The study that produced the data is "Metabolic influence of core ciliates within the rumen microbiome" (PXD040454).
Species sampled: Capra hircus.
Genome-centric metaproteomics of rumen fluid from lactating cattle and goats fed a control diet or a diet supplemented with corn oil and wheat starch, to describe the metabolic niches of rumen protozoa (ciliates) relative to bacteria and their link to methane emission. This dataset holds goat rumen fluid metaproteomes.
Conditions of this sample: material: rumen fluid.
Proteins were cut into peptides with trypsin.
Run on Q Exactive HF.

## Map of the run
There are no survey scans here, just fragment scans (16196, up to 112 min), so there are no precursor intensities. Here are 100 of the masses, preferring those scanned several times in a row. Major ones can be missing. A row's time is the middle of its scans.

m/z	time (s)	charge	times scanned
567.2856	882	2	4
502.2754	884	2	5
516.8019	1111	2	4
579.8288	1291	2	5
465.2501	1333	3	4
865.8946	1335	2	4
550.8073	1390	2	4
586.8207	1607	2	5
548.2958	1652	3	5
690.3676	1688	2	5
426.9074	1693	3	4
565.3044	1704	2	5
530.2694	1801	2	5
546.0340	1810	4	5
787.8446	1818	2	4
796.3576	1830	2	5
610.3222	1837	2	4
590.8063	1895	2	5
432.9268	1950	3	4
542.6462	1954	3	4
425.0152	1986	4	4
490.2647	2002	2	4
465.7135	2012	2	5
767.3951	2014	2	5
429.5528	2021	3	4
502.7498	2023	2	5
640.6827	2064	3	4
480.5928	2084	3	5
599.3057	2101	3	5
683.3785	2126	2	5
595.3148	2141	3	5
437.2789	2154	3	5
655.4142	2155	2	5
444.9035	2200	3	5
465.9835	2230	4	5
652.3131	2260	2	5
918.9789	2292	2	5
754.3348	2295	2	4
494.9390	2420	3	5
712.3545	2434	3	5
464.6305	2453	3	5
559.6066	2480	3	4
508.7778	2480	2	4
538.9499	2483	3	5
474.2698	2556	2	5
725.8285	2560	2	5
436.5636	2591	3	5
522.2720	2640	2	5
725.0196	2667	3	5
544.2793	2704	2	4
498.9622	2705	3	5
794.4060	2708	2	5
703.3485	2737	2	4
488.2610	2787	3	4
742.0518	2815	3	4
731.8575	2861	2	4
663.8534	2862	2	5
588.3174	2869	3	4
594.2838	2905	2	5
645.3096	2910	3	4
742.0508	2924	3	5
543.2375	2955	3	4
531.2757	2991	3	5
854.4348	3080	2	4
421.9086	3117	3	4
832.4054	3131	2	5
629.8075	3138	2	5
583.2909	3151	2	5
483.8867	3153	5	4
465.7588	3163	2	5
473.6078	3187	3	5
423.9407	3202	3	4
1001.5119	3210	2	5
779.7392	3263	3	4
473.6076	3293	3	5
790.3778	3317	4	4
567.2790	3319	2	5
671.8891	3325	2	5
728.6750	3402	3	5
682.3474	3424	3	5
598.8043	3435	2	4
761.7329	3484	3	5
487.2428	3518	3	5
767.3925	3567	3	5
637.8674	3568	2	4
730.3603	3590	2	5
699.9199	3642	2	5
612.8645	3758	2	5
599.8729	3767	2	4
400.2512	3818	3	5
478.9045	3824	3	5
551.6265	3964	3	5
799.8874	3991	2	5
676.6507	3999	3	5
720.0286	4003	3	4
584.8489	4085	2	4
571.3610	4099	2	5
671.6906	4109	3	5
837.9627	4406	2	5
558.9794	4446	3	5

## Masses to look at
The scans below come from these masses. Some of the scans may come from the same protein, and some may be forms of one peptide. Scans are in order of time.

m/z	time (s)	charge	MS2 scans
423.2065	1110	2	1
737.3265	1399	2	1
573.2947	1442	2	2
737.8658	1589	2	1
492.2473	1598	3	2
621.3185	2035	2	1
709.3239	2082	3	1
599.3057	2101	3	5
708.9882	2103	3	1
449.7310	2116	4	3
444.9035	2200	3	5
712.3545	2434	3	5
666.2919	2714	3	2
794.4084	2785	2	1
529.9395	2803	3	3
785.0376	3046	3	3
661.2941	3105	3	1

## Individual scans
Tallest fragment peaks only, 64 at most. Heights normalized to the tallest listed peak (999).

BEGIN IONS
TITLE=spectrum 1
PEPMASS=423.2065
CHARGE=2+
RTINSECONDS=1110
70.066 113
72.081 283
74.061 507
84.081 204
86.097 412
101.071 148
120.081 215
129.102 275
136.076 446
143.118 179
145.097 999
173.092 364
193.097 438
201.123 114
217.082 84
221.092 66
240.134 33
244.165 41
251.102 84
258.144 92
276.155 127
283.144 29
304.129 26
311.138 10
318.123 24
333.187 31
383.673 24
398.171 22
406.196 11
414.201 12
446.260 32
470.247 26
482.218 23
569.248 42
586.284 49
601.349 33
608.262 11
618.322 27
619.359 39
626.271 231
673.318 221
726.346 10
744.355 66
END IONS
Candidate: TASYFEK
Est. probability: 0.95
Other candidates: n/a
Protein: Chromosome 6 open reading frame 58 (C6orf58, A0A452EIP5)
Peak identities: 145.097 = a2, 74.061 = a1, 136.076 = Imm-Y, 173.092 = b2, 129.102 = y1-H2O, 673.318 = y5, 120.081 = Imm-F, 84.081 = Imm-K-NH3, 276.155 = y2, 258.144 = y2-H2O, 251.102 = int. SY, 744.355 = y6, 586.284 = y4, 283.144 = int. YF-CO, 398.171 = int. SYF, 414.201 = prec-H2O^2+, 406.196 = y3-NH3, 726.346 = y6-H2O, 311.138 = int. YF

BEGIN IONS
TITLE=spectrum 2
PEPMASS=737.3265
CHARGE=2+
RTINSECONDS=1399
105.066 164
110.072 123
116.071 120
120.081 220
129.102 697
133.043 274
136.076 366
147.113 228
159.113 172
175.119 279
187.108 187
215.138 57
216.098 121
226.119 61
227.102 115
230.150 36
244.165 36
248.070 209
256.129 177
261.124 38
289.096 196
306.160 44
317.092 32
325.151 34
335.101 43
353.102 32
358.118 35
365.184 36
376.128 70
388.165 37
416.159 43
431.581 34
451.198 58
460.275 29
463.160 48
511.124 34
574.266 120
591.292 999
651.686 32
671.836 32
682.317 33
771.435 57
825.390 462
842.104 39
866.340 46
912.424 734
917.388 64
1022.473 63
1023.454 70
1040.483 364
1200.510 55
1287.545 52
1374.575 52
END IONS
Candidate: VSSC(cam)QSSFPSTMR
Est. probability: 0.99
Other candidates: n/a
Protein: Chromosome 6 open reading frame 58 (C6orf58, A0A452EIP5)
Peak identities: 591.292 = y5, 912.424 = y8, 825.390 = y7, 1040.483 = y9, 175.119 = y1, 133.043 = Imm-C(cam), 120.081 = Imm-F, 248.070 = int. SC(cam), 289.096 = int. C(cam)Q, 187.108 = b2, 256.129 = b3-H2O, 159.113 = a2, 216.098 = int. QS, 574.266 = y5-NH3, 1023.454 = y9-NH3, 376.128 = int. SC(cam)Q, 1022.473 = y9-H2O, 1200.510 = y10, 1287.545 = y11, 1374.575 = y12, 463.160 = int. SSC(cam)Q, 866.340 = b8-NH3, 306.160 = y2, 335.101 = int. SSC(cam), 416.159 = b4-H2O, 358.118 = int. SC(cam)Q-H2O, 317.092 = int. SSC(cam)-H2O

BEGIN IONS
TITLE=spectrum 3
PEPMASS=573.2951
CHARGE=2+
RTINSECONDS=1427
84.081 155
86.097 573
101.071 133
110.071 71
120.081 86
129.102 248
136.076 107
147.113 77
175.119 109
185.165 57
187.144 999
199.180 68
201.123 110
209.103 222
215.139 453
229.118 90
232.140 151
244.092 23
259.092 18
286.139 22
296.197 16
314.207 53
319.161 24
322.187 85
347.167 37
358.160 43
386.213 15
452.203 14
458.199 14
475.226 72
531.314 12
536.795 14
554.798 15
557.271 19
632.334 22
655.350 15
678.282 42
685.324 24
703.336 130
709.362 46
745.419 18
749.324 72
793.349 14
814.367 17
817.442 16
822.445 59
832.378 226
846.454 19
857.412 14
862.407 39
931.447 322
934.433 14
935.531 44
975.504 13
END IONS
Candidate: TIVEEVQDGR
Est. probability: 0.99
Other candidates: n/a
Protein: Keratin, type I cytoskeletal 17 (KRT17, A0A452E4S7) (or a close relative)
Peak identities: 187.144 = a2, 86.097 = Imm-L/I, 215.139 = b2, 931.447 = y8, 832.378 = y7, 232.140 = y2, 101.071 = Imm-Q, 703.336 = y6, 201.123 = int. VE-CO, 175.119 = y1, 229.118 = int. VE, 475.226 = y4, 314.207 = b3, 358.160 = int. VEE, 347.167 = y3, 685.324 = y6-H2O, 244.092 = int. QD, 557.271 = y5-NH3, 259.092 = int. EE, 814.367 = y7-H2O, 296.197 = b3-H2O, 458.199 = y4-NH3

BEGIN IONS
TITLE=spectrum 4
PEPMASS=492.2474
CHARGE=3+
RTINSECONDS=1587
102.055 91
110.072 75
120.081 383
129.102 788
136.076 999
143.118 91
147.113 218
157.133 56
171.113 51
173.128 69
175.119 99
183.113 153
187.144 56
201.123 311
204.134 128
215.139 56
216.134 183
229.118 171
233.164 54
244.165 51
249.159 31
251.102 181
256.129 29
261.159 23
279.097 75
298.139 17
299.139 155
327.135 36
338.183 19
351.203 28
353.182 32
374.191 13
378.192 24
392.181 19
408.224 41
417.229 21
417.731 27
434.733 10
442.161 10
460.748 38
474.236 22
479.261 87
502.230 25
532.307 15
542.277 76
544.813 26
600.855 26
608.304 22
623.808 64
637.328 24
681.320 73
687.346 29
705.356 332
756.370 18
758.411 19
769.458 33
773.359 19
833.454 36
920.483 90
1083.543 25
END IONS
Candidate: LDYYSKPEAGFGK
Est. probability: 0.99
Other candidates: n/a
Protein: Chromosome 6 open reading frame 58 (C6orf58, A0A452EIP5)
Peak identities: 136.076 = Imm-Y, 129.102 = y1-H2O, 120.081 = Imm-F, 705.356 = y7, 201.123 = a2, 147.113 = y1, 216.134 = int. SK, 251.102 = int. YS, 229.118 = b2, 299.139 = int. YY-CO, 204.134 = y2, 102.055 = Imm-E, 920.483 = y9, 479.261 = y5, 542.277 = y10^2+, 279.097 = int. DY, 681.320 = y12^2+, 623.808 = y11^2+, 408.224 = y4, 460.748 = y9^2+, 327.135 = int. YY, 833.454 = y8, 353.182 = y7^2+, 687.346 = y7-H2O, 351.203 = y3, 502.230 = int. PEAGF, 1083.543 = y10, 608.304 = y6, 417.229 = y8^2+, 392.181 = b3, 298.139 = int. PEA, 442.161 = int. DYY

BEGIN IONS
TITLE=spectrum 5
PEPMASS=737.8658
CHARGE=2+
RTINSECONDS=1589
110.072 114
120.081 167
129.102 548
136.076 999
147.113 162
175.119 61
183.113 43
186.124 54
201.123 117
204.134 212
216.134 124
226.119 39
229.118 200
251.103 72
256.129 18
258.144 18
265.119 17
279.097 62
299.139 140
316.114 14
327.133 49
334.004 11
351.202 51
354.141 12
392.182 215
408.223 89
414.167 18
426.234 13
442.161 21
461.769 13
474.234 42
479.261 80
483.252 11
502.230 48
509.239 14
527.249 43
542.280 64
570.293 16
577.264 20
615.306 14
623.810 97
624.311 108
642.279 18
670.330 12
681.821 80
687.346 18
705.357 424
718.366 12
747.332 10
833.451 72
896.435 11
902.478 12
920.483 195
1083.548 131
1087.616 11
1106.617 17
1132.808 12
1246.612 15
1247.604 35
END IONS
Same neutral mass as scan 4, at another charge and at about the same time. Shared peaks include that scan's y4, y5, y7, y8, y9, y10, y10^2+ and y11^2+.
Candidate: LDYYSKPEAGFGK
Est. probability: 0.99
Other candidates: n/a
Protein: Chromosome 6 open reading frame 58 (C6orf58, A0A452EIP5)
Peak identities: 136.076 = Imm-Y, 129.102 = y1-H2O, 705.357 = y7, 392.182 = b3, 204.134 = y2, 229.118 = b2, 920.483 = y9, 120.081 = Imm-F, 147.113 = y1, 299.139 = int. YY-CO, 1083.548 = y10, 216.134 = int. SK, 201.123 = a2, 624.311 = y11^2+ M+1, 623.810 = y11^2+, 408.223 = y4, 479.261 = y5, 251.103 = int. YS, 833.451 = y8, 542.280 = y10^2+, 279.097 = int. DY, 186.124 = y2-H2O, 351.202 = y3, 327.133 = int. YY, 502.230 = int. PEAGF, 442.161 = int. DYY, 642.279 = b5, 687.346 = y7-H2O, 414.167 = int. YYS, 1246.612 = y11, 426.234 = int. KPEA, 902.478 = y9-H2O

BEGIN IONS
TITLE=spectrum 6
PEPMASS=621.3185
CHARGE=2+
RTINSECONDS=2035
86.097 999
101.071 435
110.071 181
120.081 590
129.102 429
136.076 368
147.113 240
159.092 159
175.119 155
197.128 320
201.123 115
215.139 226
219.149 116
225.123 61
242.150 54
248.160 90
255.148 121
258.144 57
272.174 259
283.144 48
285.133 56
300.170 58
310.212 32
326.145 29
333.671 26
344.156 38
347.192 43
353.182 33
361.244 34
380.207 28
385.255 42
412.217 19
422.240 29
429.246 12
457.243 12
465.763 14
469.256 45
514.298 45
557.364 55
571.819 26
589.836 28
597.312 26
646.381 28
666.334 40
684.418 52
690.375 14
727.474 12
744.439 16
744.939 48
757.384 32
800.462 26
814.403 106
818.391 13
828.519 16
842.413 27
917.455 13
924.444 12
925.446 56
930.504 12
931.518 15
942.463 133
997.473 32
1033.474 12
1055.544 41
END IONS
Candidate: WLQGN(deam)QELPR
Est. probability: 0.55
Other candidates: WLQGNQ(deam)ELPR (confidence 0.40)
The site of the modification is ambiguous.
Protein: Ig-like domain-containing protein (A0A452EE69)
Peak identities under the best match: 86.097 = Imm-L/I, 101.071 = Imm-Q, 272.174 = y2, 159.092 = Imm-W, 175.119 = y1, 942.463 = y8, 814.403 = y7, 300.170 = b2, 514.298 = y4, 385.255 = y3, 1055.544 = y9, 757.384 = y6, 924.444 = y8-H2O

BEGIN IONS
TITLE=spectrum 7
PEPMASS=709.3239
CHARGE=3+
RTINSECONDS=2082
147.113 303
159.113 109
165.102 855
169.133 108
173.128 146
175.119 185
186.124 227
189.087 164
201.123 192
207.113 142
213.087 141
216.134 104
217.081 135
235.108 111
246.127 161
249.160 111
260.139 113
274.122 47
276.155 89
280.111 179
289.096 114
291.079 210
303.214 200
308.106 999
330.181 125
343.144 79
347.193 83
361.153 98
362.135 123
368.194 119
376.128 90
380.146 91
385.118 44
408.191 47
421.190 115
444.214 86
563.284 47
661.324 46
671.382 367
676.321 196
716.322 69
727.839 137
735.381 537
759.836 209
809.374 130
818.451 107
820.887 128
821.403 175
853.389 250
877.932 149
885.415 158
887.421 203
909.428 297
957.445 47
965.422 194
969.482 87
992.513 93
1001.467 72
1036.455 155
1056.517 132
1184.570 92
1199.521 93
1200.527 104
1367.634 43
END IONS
Candidate: FC(cam)LSVSSC(cam)QSSFPSTM(ox)RK as its M+1 isotope
Est. probability: 0.99
Other candidates: n/a
Protein: Chromosome 6 open reading frame 58 (C6orf58, A0A452EIP5)
Peak identities: 308.106 = b2, 735.381 = y6, 671.382 = y6-CH4SO, 147.113 = y1, 909.428 = y16^2+, 759.836 = y13^2+, 303.214 = y2, 280.111 = a2, 727.839 = y13-CH4SO^2+, 1056.517 = y9, 809.374 = y14^2+, 368.194 = y6^2+, 421.190 = b3, 818.451 = y7-CH4SO, 361.153 = int. C(cam)LS, 992.513 = y9-CH4SO, 1184.570 = y10, 376.128 = int. SC(cam)Q, 276.155 = y4^2+, 969.482 = y8, 343.144 = int. C(cam)LS-H2O, 716.322 = y12^2+, 1367.634 = y12-CH4SO

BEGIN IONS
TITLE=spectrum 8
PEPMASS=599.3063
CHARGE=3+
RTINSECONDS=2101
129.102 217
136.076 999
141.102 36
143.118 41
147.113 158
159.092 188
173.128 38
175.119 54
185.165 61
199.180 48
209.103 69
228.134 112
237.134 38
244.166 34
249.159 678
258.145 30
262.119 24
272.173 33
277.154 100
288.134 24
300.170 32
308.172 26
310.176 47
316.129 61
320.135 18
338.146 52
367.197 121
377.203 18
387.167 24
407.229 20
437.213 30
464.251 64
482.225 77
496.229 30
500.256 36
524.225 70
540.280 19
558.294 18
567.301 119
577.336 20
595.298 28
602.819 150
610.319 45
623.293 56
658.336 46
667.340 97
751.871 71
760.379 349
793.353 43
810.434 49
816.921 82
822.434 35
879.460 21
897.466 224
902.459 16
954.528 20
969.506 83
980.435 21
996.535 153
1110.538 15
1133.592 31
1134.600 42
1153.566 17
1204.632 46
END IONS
Candidate: YLWEAHVSSLKDGYK
Est. probability: 0.99
Other candidates: n/a
Protein: Chromosome 6 open reading frame 58 (C6orf58, A0A452EIP5)
Peak identities: 136.076 = Imm-Y, 249.159 = a2, 760.379 = y13^2+, 897.466 = y8, 129.102 = y1-H2O, 159.092 = Imm-W, 147.113 = y1, 996.535 = y9, 602.819 = y11^2+, 367.197 = y3, 567.301 = y10^2+, 277.154 = b2, 667.340 = y12^2+, 816.921 = y14^2+, 482.225 = y4, 751.871 = y13-NH3^2+, 524.225 = int. WEAH, 209.103 = int. AH, 316.129 = int. WE, 338.146 = int. EAH, 810.434 = y7, 310.176 = y2, 1204.632 = y11, 658.336 = y12-H2O^2+, 610.319 = y5, 1134.600 = y10 M+1, 237.134 = int. HV, 300.170 = int. LW, 1133.592 = y10, 437.213 = int. EAHV, 308.172 = int. AHV, 387.167 = int. WEA, 288.134 = int. WE-CO, 879.460 = y8-H2O, 320.135 = int. EAH-H2O, 558.294 = y10-H2O^2+

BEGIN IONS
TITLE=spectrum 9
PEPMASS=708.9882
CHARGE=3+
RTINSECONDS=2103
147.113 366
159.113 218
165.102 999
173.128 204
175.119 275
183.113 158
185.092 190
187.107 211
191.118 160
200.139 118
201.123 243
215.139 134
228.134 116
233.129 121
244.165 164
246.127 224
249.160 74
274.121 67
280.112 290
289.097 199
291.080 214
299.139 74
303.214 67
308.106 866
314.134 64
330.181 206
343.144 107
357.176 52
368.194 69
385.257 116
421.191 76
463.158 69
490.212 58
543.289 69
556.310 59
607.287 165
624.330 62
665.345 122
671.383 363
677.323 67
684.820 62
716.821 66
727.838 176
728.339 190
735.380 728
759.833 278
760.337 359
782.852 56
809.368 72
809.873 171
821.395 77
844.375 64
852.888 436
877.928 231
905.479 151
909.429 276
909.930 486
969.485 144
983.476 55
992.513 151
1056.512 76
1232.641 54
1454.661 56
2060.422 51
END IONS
Candidate: FC(cam)LSVSSC(cam)QSSFPSTM(ox)RK
Est. probability: 0.99
Other candidates: n/a
Protein: Chromosome 6 open reading frame 58 (C6orf58, A0A452EIP5)
Peak identities: 308.106 = b2, 735.380 = y6, 909.930 = y16^2+ M+1, 852.888 = y15^2+, 147.113 = y1, 671.383 = y6-CH4SO, 760.337 = y13^2+ M+1, 280.112 = a2, 759.833 = y13^2+, 909.429 = y16^2+, 728.339 = y13-CH4SO^2+ M+1, 727.838 = y13-CH4SO^2+, 607.287 = b5, 992.513 = y9-CH4SO, 905.479 = y8-CH4SO, 969.485 = y8, 1056.512 = y9, 421.191 = b3, 809.368 = y14^2+, 463.158 = int. SSC(cam)Q, 368.194 = y6^2+, 303.214 = y2, 844.375 = y15-NH3^2+, 490.212 = b4-H2O, 1454.661 = y13-CH4SO

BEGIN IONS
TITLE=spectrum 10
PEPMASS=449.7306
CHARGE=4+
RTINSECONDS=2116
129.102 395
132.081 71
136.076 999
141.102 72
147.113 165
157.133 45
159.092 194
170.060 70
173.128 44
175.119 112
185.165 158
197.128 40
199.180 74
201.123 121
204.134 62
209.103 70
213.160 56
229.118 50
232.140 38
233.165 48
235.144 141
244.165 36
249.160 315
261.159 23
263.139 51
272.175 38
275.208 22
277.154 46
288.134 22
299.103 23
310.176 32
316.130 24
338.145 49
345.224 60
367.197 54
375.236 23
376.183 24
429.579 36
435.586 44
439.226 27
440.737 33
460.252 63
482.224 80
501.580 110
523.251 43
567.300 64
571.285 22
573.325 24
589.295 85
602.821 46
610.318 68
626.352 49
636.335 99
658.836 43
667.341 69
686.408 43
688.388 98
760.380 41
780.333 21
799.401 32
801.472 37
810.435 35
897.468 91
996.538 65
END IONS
Same neutral mass as scan 8, in a different charge state and at about the same time. Shared peaks include scan 8's y5, y7, y8, y9, y10^2+, y11^2+, y12^2+ and y13^2+.
Candidate: YLWEAHVSSLKDGYK
Est. probability: 0.99
Other candidates: n/a
Protein: Chromosome 6 open reading frame 58 (C6orf58, A0A452EIP5)
Peak identities: 136.076 = Imm-Y, 129.102 = y1-H2O, 249.160 = a2, 159.092 = Imm-W, 147.113 = y1, 201.123 = int. SL, 897.468 = y8, 482.224 = y4, 209.103 = int. AH, 667.341 = y12^2+, 610.318 = y5, 996.538 = y9, 567.300 = y10^2+, 367.197 = y3, 338.145 = int. EAH, 277.154 = b2, 602.821 = y11^2+, 173.128 = int. SL-CO, 760.380 = y13^2+, 810.435 = y7, 310.176 = y2, 316.130 = int. WE, 288.134 = int. WE-CO

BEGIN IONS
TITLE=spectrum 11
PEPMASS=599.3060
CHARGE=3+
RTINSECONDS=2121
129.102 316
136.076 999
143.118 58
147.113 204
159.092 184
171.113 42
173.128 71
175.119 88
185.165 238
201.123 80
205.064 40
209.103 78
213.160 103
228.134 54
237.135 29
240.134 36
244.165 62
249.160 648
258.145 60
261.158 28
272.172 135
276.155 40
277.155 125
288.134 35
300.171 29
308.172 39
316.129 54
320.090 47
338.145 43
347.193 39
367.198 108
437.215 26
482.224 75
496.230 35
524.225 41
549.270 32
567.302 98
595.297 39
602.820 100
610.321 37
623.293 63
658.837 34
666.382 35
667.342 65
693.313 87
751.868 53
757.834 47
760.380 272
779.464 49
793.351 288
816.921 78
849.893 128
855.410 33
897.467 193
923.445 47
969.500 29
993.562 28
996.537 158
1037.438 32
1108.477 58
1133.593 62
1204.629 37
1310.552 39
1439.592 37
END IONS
Same precursor as scan 8 and at about the same time. The peaks in common include that scan's y9, y10, y10^2+, y11, y11^2+, y12^2+, y13^2+ and y14^2+.
Candidate: YLWEAHVSSLKDGYK
Est. probability: 0.99
Other candidates: n/a
Protein: Chromosome 6 open reading frame 58 (C6orf58, A0A452EIP5)
Peak identities: 136.076 = Imm-Y, 249.160 = a2, 129.102 = y1-H2O, 760.380 = y13^2+, 147.113 = y1, 897.467 = y8, 159.092 = Imm-W, 996.537 = y9, 277.155 = b2, 367.198 = y3, 602.820 = y11^2+, 567.302 = y10^2+, 201.123 = int. SL, 816.921 = y14^2+, 209.103 = int. AH, 482.224 = y4, 173.128 = int. SL-CO, 667.342 = y12^2+, 1133.593 = y10, 316.129 = int. WE, 751.868 = y13-NH3^2+, 338.145 = int. EAH, 524.225 = int. WEAH, 308.172 = int. AHV, 610.321 = y5, 1204.629 = y11, 288.134 = int. WE-CO, 237.135 = int. HV, 300.171 = int. LW, 437.215 = int. EAHV

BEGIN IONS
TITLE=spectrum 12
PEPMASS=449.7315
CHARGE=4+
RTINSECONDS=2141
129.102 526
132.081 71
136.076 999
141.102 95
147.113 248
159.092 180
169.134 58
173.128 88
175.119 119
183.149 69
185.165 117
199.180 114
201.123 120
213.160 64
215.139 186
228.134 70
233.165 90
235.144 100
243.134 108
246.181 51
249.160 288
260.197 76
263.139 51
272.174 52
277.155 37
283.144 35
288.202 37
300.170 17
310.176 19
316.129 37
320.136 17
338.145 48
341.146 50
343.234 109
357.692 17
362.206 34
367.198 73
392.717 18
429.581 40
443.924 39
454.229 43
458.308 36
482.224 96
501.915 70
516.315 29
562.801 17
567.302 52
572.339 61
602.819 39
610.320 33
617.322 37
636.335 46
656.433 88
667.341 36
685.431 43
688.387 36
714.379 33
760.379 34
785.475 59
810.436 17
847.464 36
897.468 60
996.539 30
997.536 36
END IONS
The same neutral mass as scan 8, in a different charge state. The peaks in common include scan 8's y5, y7, y8, y9, y10^2+, y11^2+, y12^2+ and y13^2+.
Candidate: YLWEAHVSSLKDGYK
Est. probability: 0.99
Other candidates: n/a
Protein: Chromosome 6 open reading frame 58 (C6orf58, A0A452EIP5)
Peak identities: 136.076 = Imm-Y, 129.102 = y1-H2O, 249.160 = a2, 147.113 = y1, 159.092 = Imm-W, 201.123 = int. SL, 482.224 = y4, 173.128 = int. SL-CO, 367.198 = y3, 897.468 = y8, 272.174 = int. LW-CO, 567.302 = y10^2+, 338.145 = int. EAH, 602.819 = y11^2+, 316.129 = int. WE, 277.155 = b2, 667.341 = y12^2+, 997.536 = y9 M+1, 760.379 = y13^2+, 362.206 = y6^2+, 610.320 = y5, 996.539 = y9, 310.176 = y2, 320.136 = int. EAH-H2O, 810.436 = y7, 300.170 = int. LW

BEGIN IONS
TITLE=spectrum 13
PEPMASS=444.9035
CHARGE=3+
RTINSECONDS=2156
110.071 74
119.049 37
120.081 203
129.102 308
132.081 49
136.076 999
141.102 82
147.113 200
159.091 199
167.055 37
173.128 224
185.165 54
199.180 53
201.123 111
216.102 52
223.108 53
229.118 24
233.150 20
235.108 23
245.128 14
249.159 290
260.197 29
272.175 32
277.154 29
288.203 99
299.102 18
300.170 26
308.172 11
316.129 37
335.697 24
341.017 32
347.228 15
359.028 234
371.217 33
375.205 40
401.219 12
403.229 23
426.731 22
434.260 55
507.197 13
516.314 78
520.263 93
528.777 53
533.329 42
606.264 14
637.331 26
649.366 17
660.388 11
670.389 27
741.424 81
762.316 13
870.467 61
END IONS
Compared with scan 10, the neutral mass is about 463.20 Da lighter. Shared peaks include scan 10's b2 and y1. Moved by the same mass, divided by the ion's charge: that scan's y7 to 347.228 (y3 here), y8 to 434.260 (y4 here), y9 to 533.329 (y5 here), y10^2+ to 335.697 (y6^2+ here), y11^2+ to 371.217 (y7^2+ here).
Candidate: YLWEAHVSSLK
Est. probability: 0.99
Other candidates: n/a
Protein: Chromosome 6 open reading frame 58 (C6orf58, A0A452EIP5)
Peak identities: 136.076 = Imm-Y, 129.102 = y1-H2O, 249.159 = a2, 173.128 = int. SL-CO, 147.113 = y1, 159.091 = Imm-W, 201.123 = int. SL, 520.263 = y9-NH3^2+, 741.424 = y7, 110.071 = Imm-H, 870.467 = y8, 434.260 = y4, 528.777 = y9^2+, 533.329 = y5, 316.129 = int. WE, 371.217 = y7^2+, 272.175 = int. LW-CO, 260.197 = y2, 277.154 = b2, 670.389 = y6, 300.170 = int. LW, 335.697 = y6^2+, 426.731 = y8-H2O^2+, 347.228 = y3, 308.172 = int. AHV

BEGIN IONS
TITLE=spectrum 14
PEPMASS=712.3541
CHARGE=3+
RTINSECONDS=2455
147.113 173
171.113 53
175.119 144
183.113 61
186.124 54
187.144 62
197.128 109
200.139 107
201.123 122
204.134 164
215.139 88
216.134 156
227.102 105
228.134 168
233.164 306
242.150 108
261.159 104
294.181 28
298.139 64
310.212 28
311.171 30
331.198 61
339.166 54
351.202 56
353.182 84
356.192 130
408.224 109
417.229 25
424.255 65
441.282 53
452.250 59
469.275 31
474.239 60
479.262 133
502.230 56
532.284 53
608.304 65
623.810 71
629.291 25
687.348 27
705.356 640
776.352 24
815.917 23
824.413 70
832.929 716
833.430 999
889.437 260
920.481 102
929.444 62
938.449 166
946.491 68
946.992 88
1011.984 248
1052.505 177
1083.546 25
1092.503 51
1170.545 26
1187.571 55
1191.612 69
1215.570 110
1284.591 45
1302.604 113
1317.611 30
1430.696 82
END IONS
Against scan 4, this peptide measures about 660.32 Da heavier. Shared peaks include that scan's y5, y6, y7, y7^2+, y8^2+, y9, y10 and y11^2+. Moved by the same mass: that scan's b2 to 889.437 (b7 here), b3 to 1052.505 (b8 here).
Candidate: IFEDRLDYYSKPEAGFGK
Est. probability: 0.99
Other candidates: n/a
Protein: Chromosome 6 open reading frame 58 (C6orf58, A0A452EIP5)
Peak identities: 705.356 = y7, 233.164 = a2, 889.437 = b7, 1052.505 = b8, 147.113 = y1, 204.134 = y2, 479.262 = y5, 1302.604 = b10, 1215.570 = b9, 408.224 = y4, 261.159 = b2, 920.481 = y9, 353.182 = y7^2+, 1430.696 = b11, 623.810 = y11^2+, 608.304 = y6, 298.139 = int. PEA, 929.444 = y16-NH3^2+, 351.202 = y3, 502.230 = int. PEAGF, 1187.571 = a9, 186.124 = y2-H2O, 1284.591 = b10-H2O, 687.348 = y7-H2O, 1083.546 = y10, 417.229 = y8^2+, 815.917 = y14^2+

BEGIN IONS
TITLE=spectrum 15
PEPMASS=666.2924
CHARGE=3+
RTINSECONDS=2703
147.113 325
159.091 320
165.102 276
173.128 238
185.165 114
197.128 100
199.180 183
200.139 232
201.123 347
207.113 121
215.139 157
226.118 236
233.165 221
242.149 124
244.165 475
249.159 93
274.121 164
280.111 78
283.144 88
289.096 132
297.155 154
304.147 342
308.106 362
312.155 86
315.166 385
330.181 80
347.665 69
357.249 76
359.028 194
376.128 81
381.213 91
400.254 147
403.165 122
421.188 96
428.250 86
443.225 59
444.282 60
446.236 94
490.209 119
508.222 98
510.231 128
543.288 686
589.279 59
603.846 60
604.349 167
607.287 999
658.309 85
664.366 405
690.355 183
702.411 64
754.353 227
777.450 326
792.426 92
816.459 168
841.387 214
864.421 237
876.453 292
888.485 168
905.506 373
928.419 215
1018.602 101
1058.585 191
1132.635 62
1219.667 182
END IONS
Relative to scan 9, the neutral mass is about 128.09 Da lighter. Recurring here: that scan's b2, b3 and b5. Moved by the same mass, divided by the ion's charge: that scan's y6^2+ to 304.147 (y5^2+ here), y8 to 841.387 (y7 here), y9 to 928.419 (y8 here).
Candidate: FC(cam)LSVSSC(cam)QSSFPSTM(ox)R
Est. probability: 0.99
Other candidates: n/a
Protein: Chromosome 6 open reading frame 58 (C6orf58, A0A452EIP5)
Peak identities: 607.287 = b5, 543.288 = y5-CH4SO, 308.106 = b2, 304.147 = y5^2+, 864.421 = y8-CH4SO, 754.353 = y6, 928.419 = y8, 841.387 = y7, 690.355 = y6-CH4SO, 510.231 = y4, 490.209 = b4-H2O, 508.222 = b4, 421.188 = b3, 446.236 = y4-CH4SO, 376.128 = int. SC(cam)Q, 280.111 = a2, 589.279 = b5-H2O

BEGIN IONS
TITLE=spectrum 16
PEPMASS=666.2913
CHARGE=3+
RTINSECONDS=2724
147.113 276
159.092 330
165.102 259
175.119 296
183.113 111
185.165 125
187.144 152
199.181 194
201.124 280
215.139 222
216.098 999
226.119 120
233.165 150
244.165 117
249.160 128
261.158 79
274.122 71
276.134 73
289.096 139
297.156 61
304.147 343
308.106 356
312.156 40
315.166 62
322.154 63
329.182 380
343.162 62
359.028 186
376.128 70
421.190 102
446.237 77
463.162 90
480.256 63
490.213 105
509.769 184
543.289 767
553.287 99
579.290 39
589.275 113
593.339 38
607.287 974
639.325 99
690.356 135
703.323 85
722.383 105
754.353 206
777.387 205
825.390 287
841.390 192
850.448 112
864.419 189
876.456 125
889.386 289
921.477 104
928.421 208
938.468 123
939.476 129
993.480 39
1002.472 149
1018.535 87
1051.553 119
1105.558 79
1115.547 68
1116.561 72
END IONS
The same precursor as scan 15 and at about the same time. Shared peaks include scan 15's b2, b3, b5, y5^2+, y6, y7 and y8.
Candidate: FC(cam)LSVSSC(cam)QSSFPSTM(ox)R
Est. probability: 0.99
Other candidates: n/a
Protein: Chromosome 6 open reading frame 58 (C6orf58, A0A452EIP5)
Peak identities: 607.287 = b5, 543.289 = y5-CH4SO, 308.106 = b2, 304.147 = y5^2+, 175.119 = y1, 928.421 = y8, 754.353 = y6, 777.387 = y7-CH4SO, 841.390 = y7, 864.419 = y8-CH4SO, 690.356 = y6-CH4SO, 589.275 = b5-H2O, 490.213 = b4-H2O, 421.190 = b3, 463.162 = int. SSC(cam)Q, 446.237 = y4-CH4SO, 376.128 = int. SC(cam)Q, 322.154 = y2

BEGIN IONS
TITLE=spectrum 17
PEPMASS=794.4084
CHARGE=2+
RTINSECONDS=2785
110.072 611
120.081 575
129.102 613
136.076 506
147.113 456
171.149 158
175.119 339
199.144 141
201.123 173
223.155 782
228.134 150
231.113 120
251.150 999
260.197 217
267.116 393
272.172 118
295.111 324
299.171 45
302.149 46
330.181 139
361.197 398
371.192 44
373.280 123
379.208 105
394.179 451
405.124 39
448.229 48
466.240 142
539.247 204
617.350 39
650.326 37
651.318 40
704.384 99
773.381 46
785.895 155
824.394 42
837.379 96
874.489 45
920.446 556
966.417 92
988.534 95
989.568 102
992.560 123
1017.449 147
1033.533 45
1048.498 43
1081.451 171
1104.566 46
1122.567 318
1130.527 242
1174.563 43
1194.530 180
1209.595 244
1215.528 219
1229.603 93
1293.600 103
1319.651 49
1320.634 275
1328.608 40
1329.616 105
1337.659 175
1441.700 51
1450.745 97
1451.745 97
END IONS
Candidate: HLQSPSSSFEDLLK
Est. probability: 0.99
Other candidates: n/a
Protein: Chromosome 6 open reading frame 58 (C6orf58, A0A452EIP5)
Peak identities: 251.150 = b2, 223.155 = a2, 129.102 = y1-H2O, 110.072 = Imm-H, 120.081 = Imm-F, 147.113 = y1, 361.197 = b3-H2O, 1122.567 = y10, 1320.634 = y12-NH3, 1209.595 = y11, 1215.528 = b11, 260.197 = y2, 1337.659 = y12, 785.895 = prec-NH3^2+, 466.240 = b4, 373.280 = y3, 379.208 = b3, 1451.745 = y13 M+1, 1450.745 = y13, 1441.700 = b13, 1319.651 = y12-H2O, 448.229 = b4-H2O, 1104.566 = y10-H2O, 824.394 = b8, 1328.608 = b12, 617.350 = y5, 650.326 = b6

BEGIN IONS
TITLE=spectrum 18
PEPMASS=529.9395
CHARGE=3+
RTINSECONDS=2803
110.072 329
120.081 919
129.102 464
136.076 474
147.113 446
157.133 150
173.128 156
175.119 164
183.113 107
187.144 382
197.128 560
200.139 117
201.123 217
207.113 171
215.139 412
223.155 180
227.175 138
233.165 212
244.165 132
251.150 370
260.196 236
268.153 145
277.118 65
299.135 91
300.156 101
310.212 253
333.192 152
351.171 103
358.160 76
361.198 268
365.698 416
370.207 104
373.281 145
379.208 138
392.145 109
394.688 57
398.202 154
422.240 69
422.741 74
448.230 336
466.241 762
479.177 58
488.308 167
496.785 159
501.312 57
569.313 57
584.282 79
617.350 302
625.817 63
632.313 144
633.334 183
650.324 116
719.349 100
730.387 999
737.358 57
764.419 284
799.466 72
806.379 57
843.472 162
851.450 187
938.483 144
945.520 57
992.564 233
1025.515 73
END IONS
The same neutral mass as scan 17, in a different charge state and at about the same time. Recurring here: that scan's b2, b3, b4, b6, y1, y2, y3 and y5.
Candidate: HLQSPSSSFEDLLK
Est. probability: 0.99
Other candidates: n/a
Protein: Chromosome 6 open reading frame 58 (C6orf58, A0A452EIP5)
Peak identities: 120.081 = Imm-F, 466.241 = b4, 129.102 = y1-H2O, 147.113 = y1, 187.144 = y3^2+, 251.150 = b2, 448.230 = b4-H2O, 110.072 = Imm-H, 617.350 = y5, 764.419 = y6, 361.198 = b3-H2O, 260.196 = y2, 851.450 = y7, 223.155 = a2, 488.308 = y4, 373.281 = y3, 938.483 = y8, 632.313 = b6-H2O, 227.175 = int. LL, 379.208 = b3, 650.324 = b6, 392.145 = int. FED, 719.349 = b7-H2O, 358.160 = int. EDL, 1025.515 = y9, 277.118 = int. FE, 479.177 = int. SFED, 806.379 = b8-H2O, 737.358 = b7

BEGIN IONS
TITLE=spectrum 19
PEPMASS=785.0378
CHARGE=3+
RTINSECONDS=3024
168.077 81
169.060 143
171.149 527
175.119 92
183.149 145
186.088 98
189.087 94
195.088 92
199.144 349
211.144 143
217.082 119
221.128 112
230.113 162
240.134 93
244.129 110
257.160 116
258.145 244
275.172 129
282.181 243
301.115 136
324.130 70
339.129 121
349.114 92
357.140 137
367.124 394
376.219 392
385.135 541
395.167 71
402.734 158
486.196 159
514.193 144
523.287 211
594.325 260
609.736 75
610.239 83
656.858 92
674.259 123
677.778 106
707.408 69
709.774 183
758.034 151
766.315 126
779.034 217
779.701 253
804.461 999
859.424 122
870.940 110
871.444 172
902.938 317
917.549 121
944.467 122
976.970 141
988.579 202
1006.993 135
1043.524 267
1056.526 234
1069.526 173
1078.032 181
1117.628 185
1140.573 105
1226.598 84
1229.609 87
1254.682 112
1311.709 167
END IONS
Candidate: QGDTFSC(cam)M(ox)VGHEALPLAFTQK
Est. probability: 0.99
Other candidates: n/a
Protein: Ig-like domain-containing protein (A0A452EE69)
Peak identities: 804.461 = y7, 385.135 = b4-NH3, 376.219 = y3, 902.938 = y16^2+, 594.325 = y5, 258.145 = y2-NH3, 282.181 = int. ALP, 779.034 = prec-H2O^3+, 523.287 = y4, 988.579 = y9, 1117.628 = y10, 709.774 = b13-H2O^2+, 871.444 = y16-CH4SO^2+ M+1, 1311.709 = y12, 230.113 = int. TQ, 402.734 = y7^2+, 183.149 = int. LP-CO, 211.144 = int. LP, 169.060 = b2-NH3, 301.115 = b3, 275.172 = y2, 766.315 = b14-H2O^2+, 674.259 = b12-H2O^2+, 859.424 = y15^2+, 917.549 = y8, 217.082 = int. DT, 257.160 = y2-H2O, 1254.682 = y11, 870.940 = y16-CH4SO^2+, 186.088 = b2, 189.087 = int. DT-CO, 195.088 = int. GH, 610.239 = b11-H2O^2+ M+1, 168.077 = b2-H2O, 609.736 = b11-H2O^2+, 395.167 = int. GHEA, 324.130 = int. GHE, 707.408 = y6

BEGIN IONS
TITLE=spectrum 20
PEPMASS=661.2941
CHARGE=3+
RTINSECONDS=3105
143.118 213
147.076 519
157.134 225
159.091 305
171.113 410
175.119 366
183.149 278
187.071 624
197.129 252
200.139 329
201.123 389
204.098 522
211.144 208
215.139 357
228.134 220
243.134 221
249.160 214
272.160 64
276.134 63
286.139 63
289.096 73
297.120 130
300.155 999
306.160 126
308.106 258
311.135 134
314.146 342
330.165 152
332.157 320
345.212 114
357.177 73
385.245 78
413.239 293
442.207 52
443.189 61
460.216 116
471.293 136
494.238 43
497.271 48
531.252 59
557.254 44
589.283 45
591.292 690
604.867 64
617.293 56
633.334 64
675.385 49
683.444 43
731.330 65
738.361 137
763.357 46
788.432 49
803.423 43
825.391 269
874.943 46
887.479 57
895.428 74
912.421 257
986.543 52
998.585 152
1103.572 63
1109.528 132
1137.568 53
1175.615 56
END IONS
Candidate: FC(cam)LSVSSC(cam)QSSFPSTMR as its M+1 isotope
Est. probability: 0.99
Other candidates: n/a
Protein: Chromosome 6 open reading frame 58 (C6orf58, A0A452EIP5)
Peak identities: 591.292 = y5, 175.119 = y1, 825.391 = y7, 308.106 = b2, 912.421 = y8, 738.361 = y6, 306.160 = y2, 589.283 = b5-H2O, 494.238 = y4

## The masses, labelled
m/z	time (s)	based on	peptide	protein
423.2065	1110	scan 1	TASYFEK	C6orf58
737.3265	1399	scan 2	VSSC(cam)QSSFPSTMR	C6orf58
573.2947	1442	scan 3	TIVEEVQDGR	KRT17 (or a close relative)
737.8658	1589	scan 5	LDYYSKPEAGFGK	C6orf58
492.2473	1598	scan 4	LDYYSKPEAGFGK	C6orf58
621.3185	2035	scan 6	WLQGN(deam)QELPR (site uncertain)	Ig-like domain-containing protein (A0A452EE69)
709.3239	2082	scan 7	FC(cam)LSVSSC(cam)QSSFPSTM(ox)RK as its M+1 isotope	C6orf58
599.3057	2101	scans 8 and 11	YLWEAHVSSLKDGYK	C6orf58
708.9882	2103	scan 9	FC(cam)LSVSSC(cam)QSSFPSTM(ox)RK	C6orf58
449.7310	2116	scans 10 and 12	YLWEAHVSSLKDGYK	C6orf58
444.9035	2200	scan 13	YLWEAHVSSLK	C6orf58
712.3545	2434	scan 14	IFEDRLDYYSKPEAGFGK	C6orf58
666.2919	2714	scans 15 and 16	FC(cam)LSVSSC(cam)QSSFPSTM(ox)R	C6orf58
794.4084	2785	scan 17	HLQSPSSSFEDLLK	C6orf58
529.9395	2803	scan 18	HLQSPSSSFEDLLK	C6orf58
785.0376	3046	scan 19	QGDTFSC(cam)M(ox)VGHEALPLAFTQK	Ig-like domain-containing protein (A0A452EE69)
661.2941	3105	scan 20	FC(cam)LSVSSC(cam)QSSFPSTMR as its M+1 isotope	C6orf58

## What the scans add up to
- Scans 1, 2, 4, 5, 7, 8, 9, 10, 11, 12, 13, 14, 15, 16, 17, 18 and 20: 9 peptides of Chromosome 6 open reading frame 58 (C6orf58, A0A452EIP5). These scans cover residues 72-78, 169-186 and 193-239 of its 343 residues.
- Scans 6 and 19: 2 peptides of Ig-like domain-containing protein (A0A452EE69). These scans cover residues 42-51 and 85-105 of its 131 residues.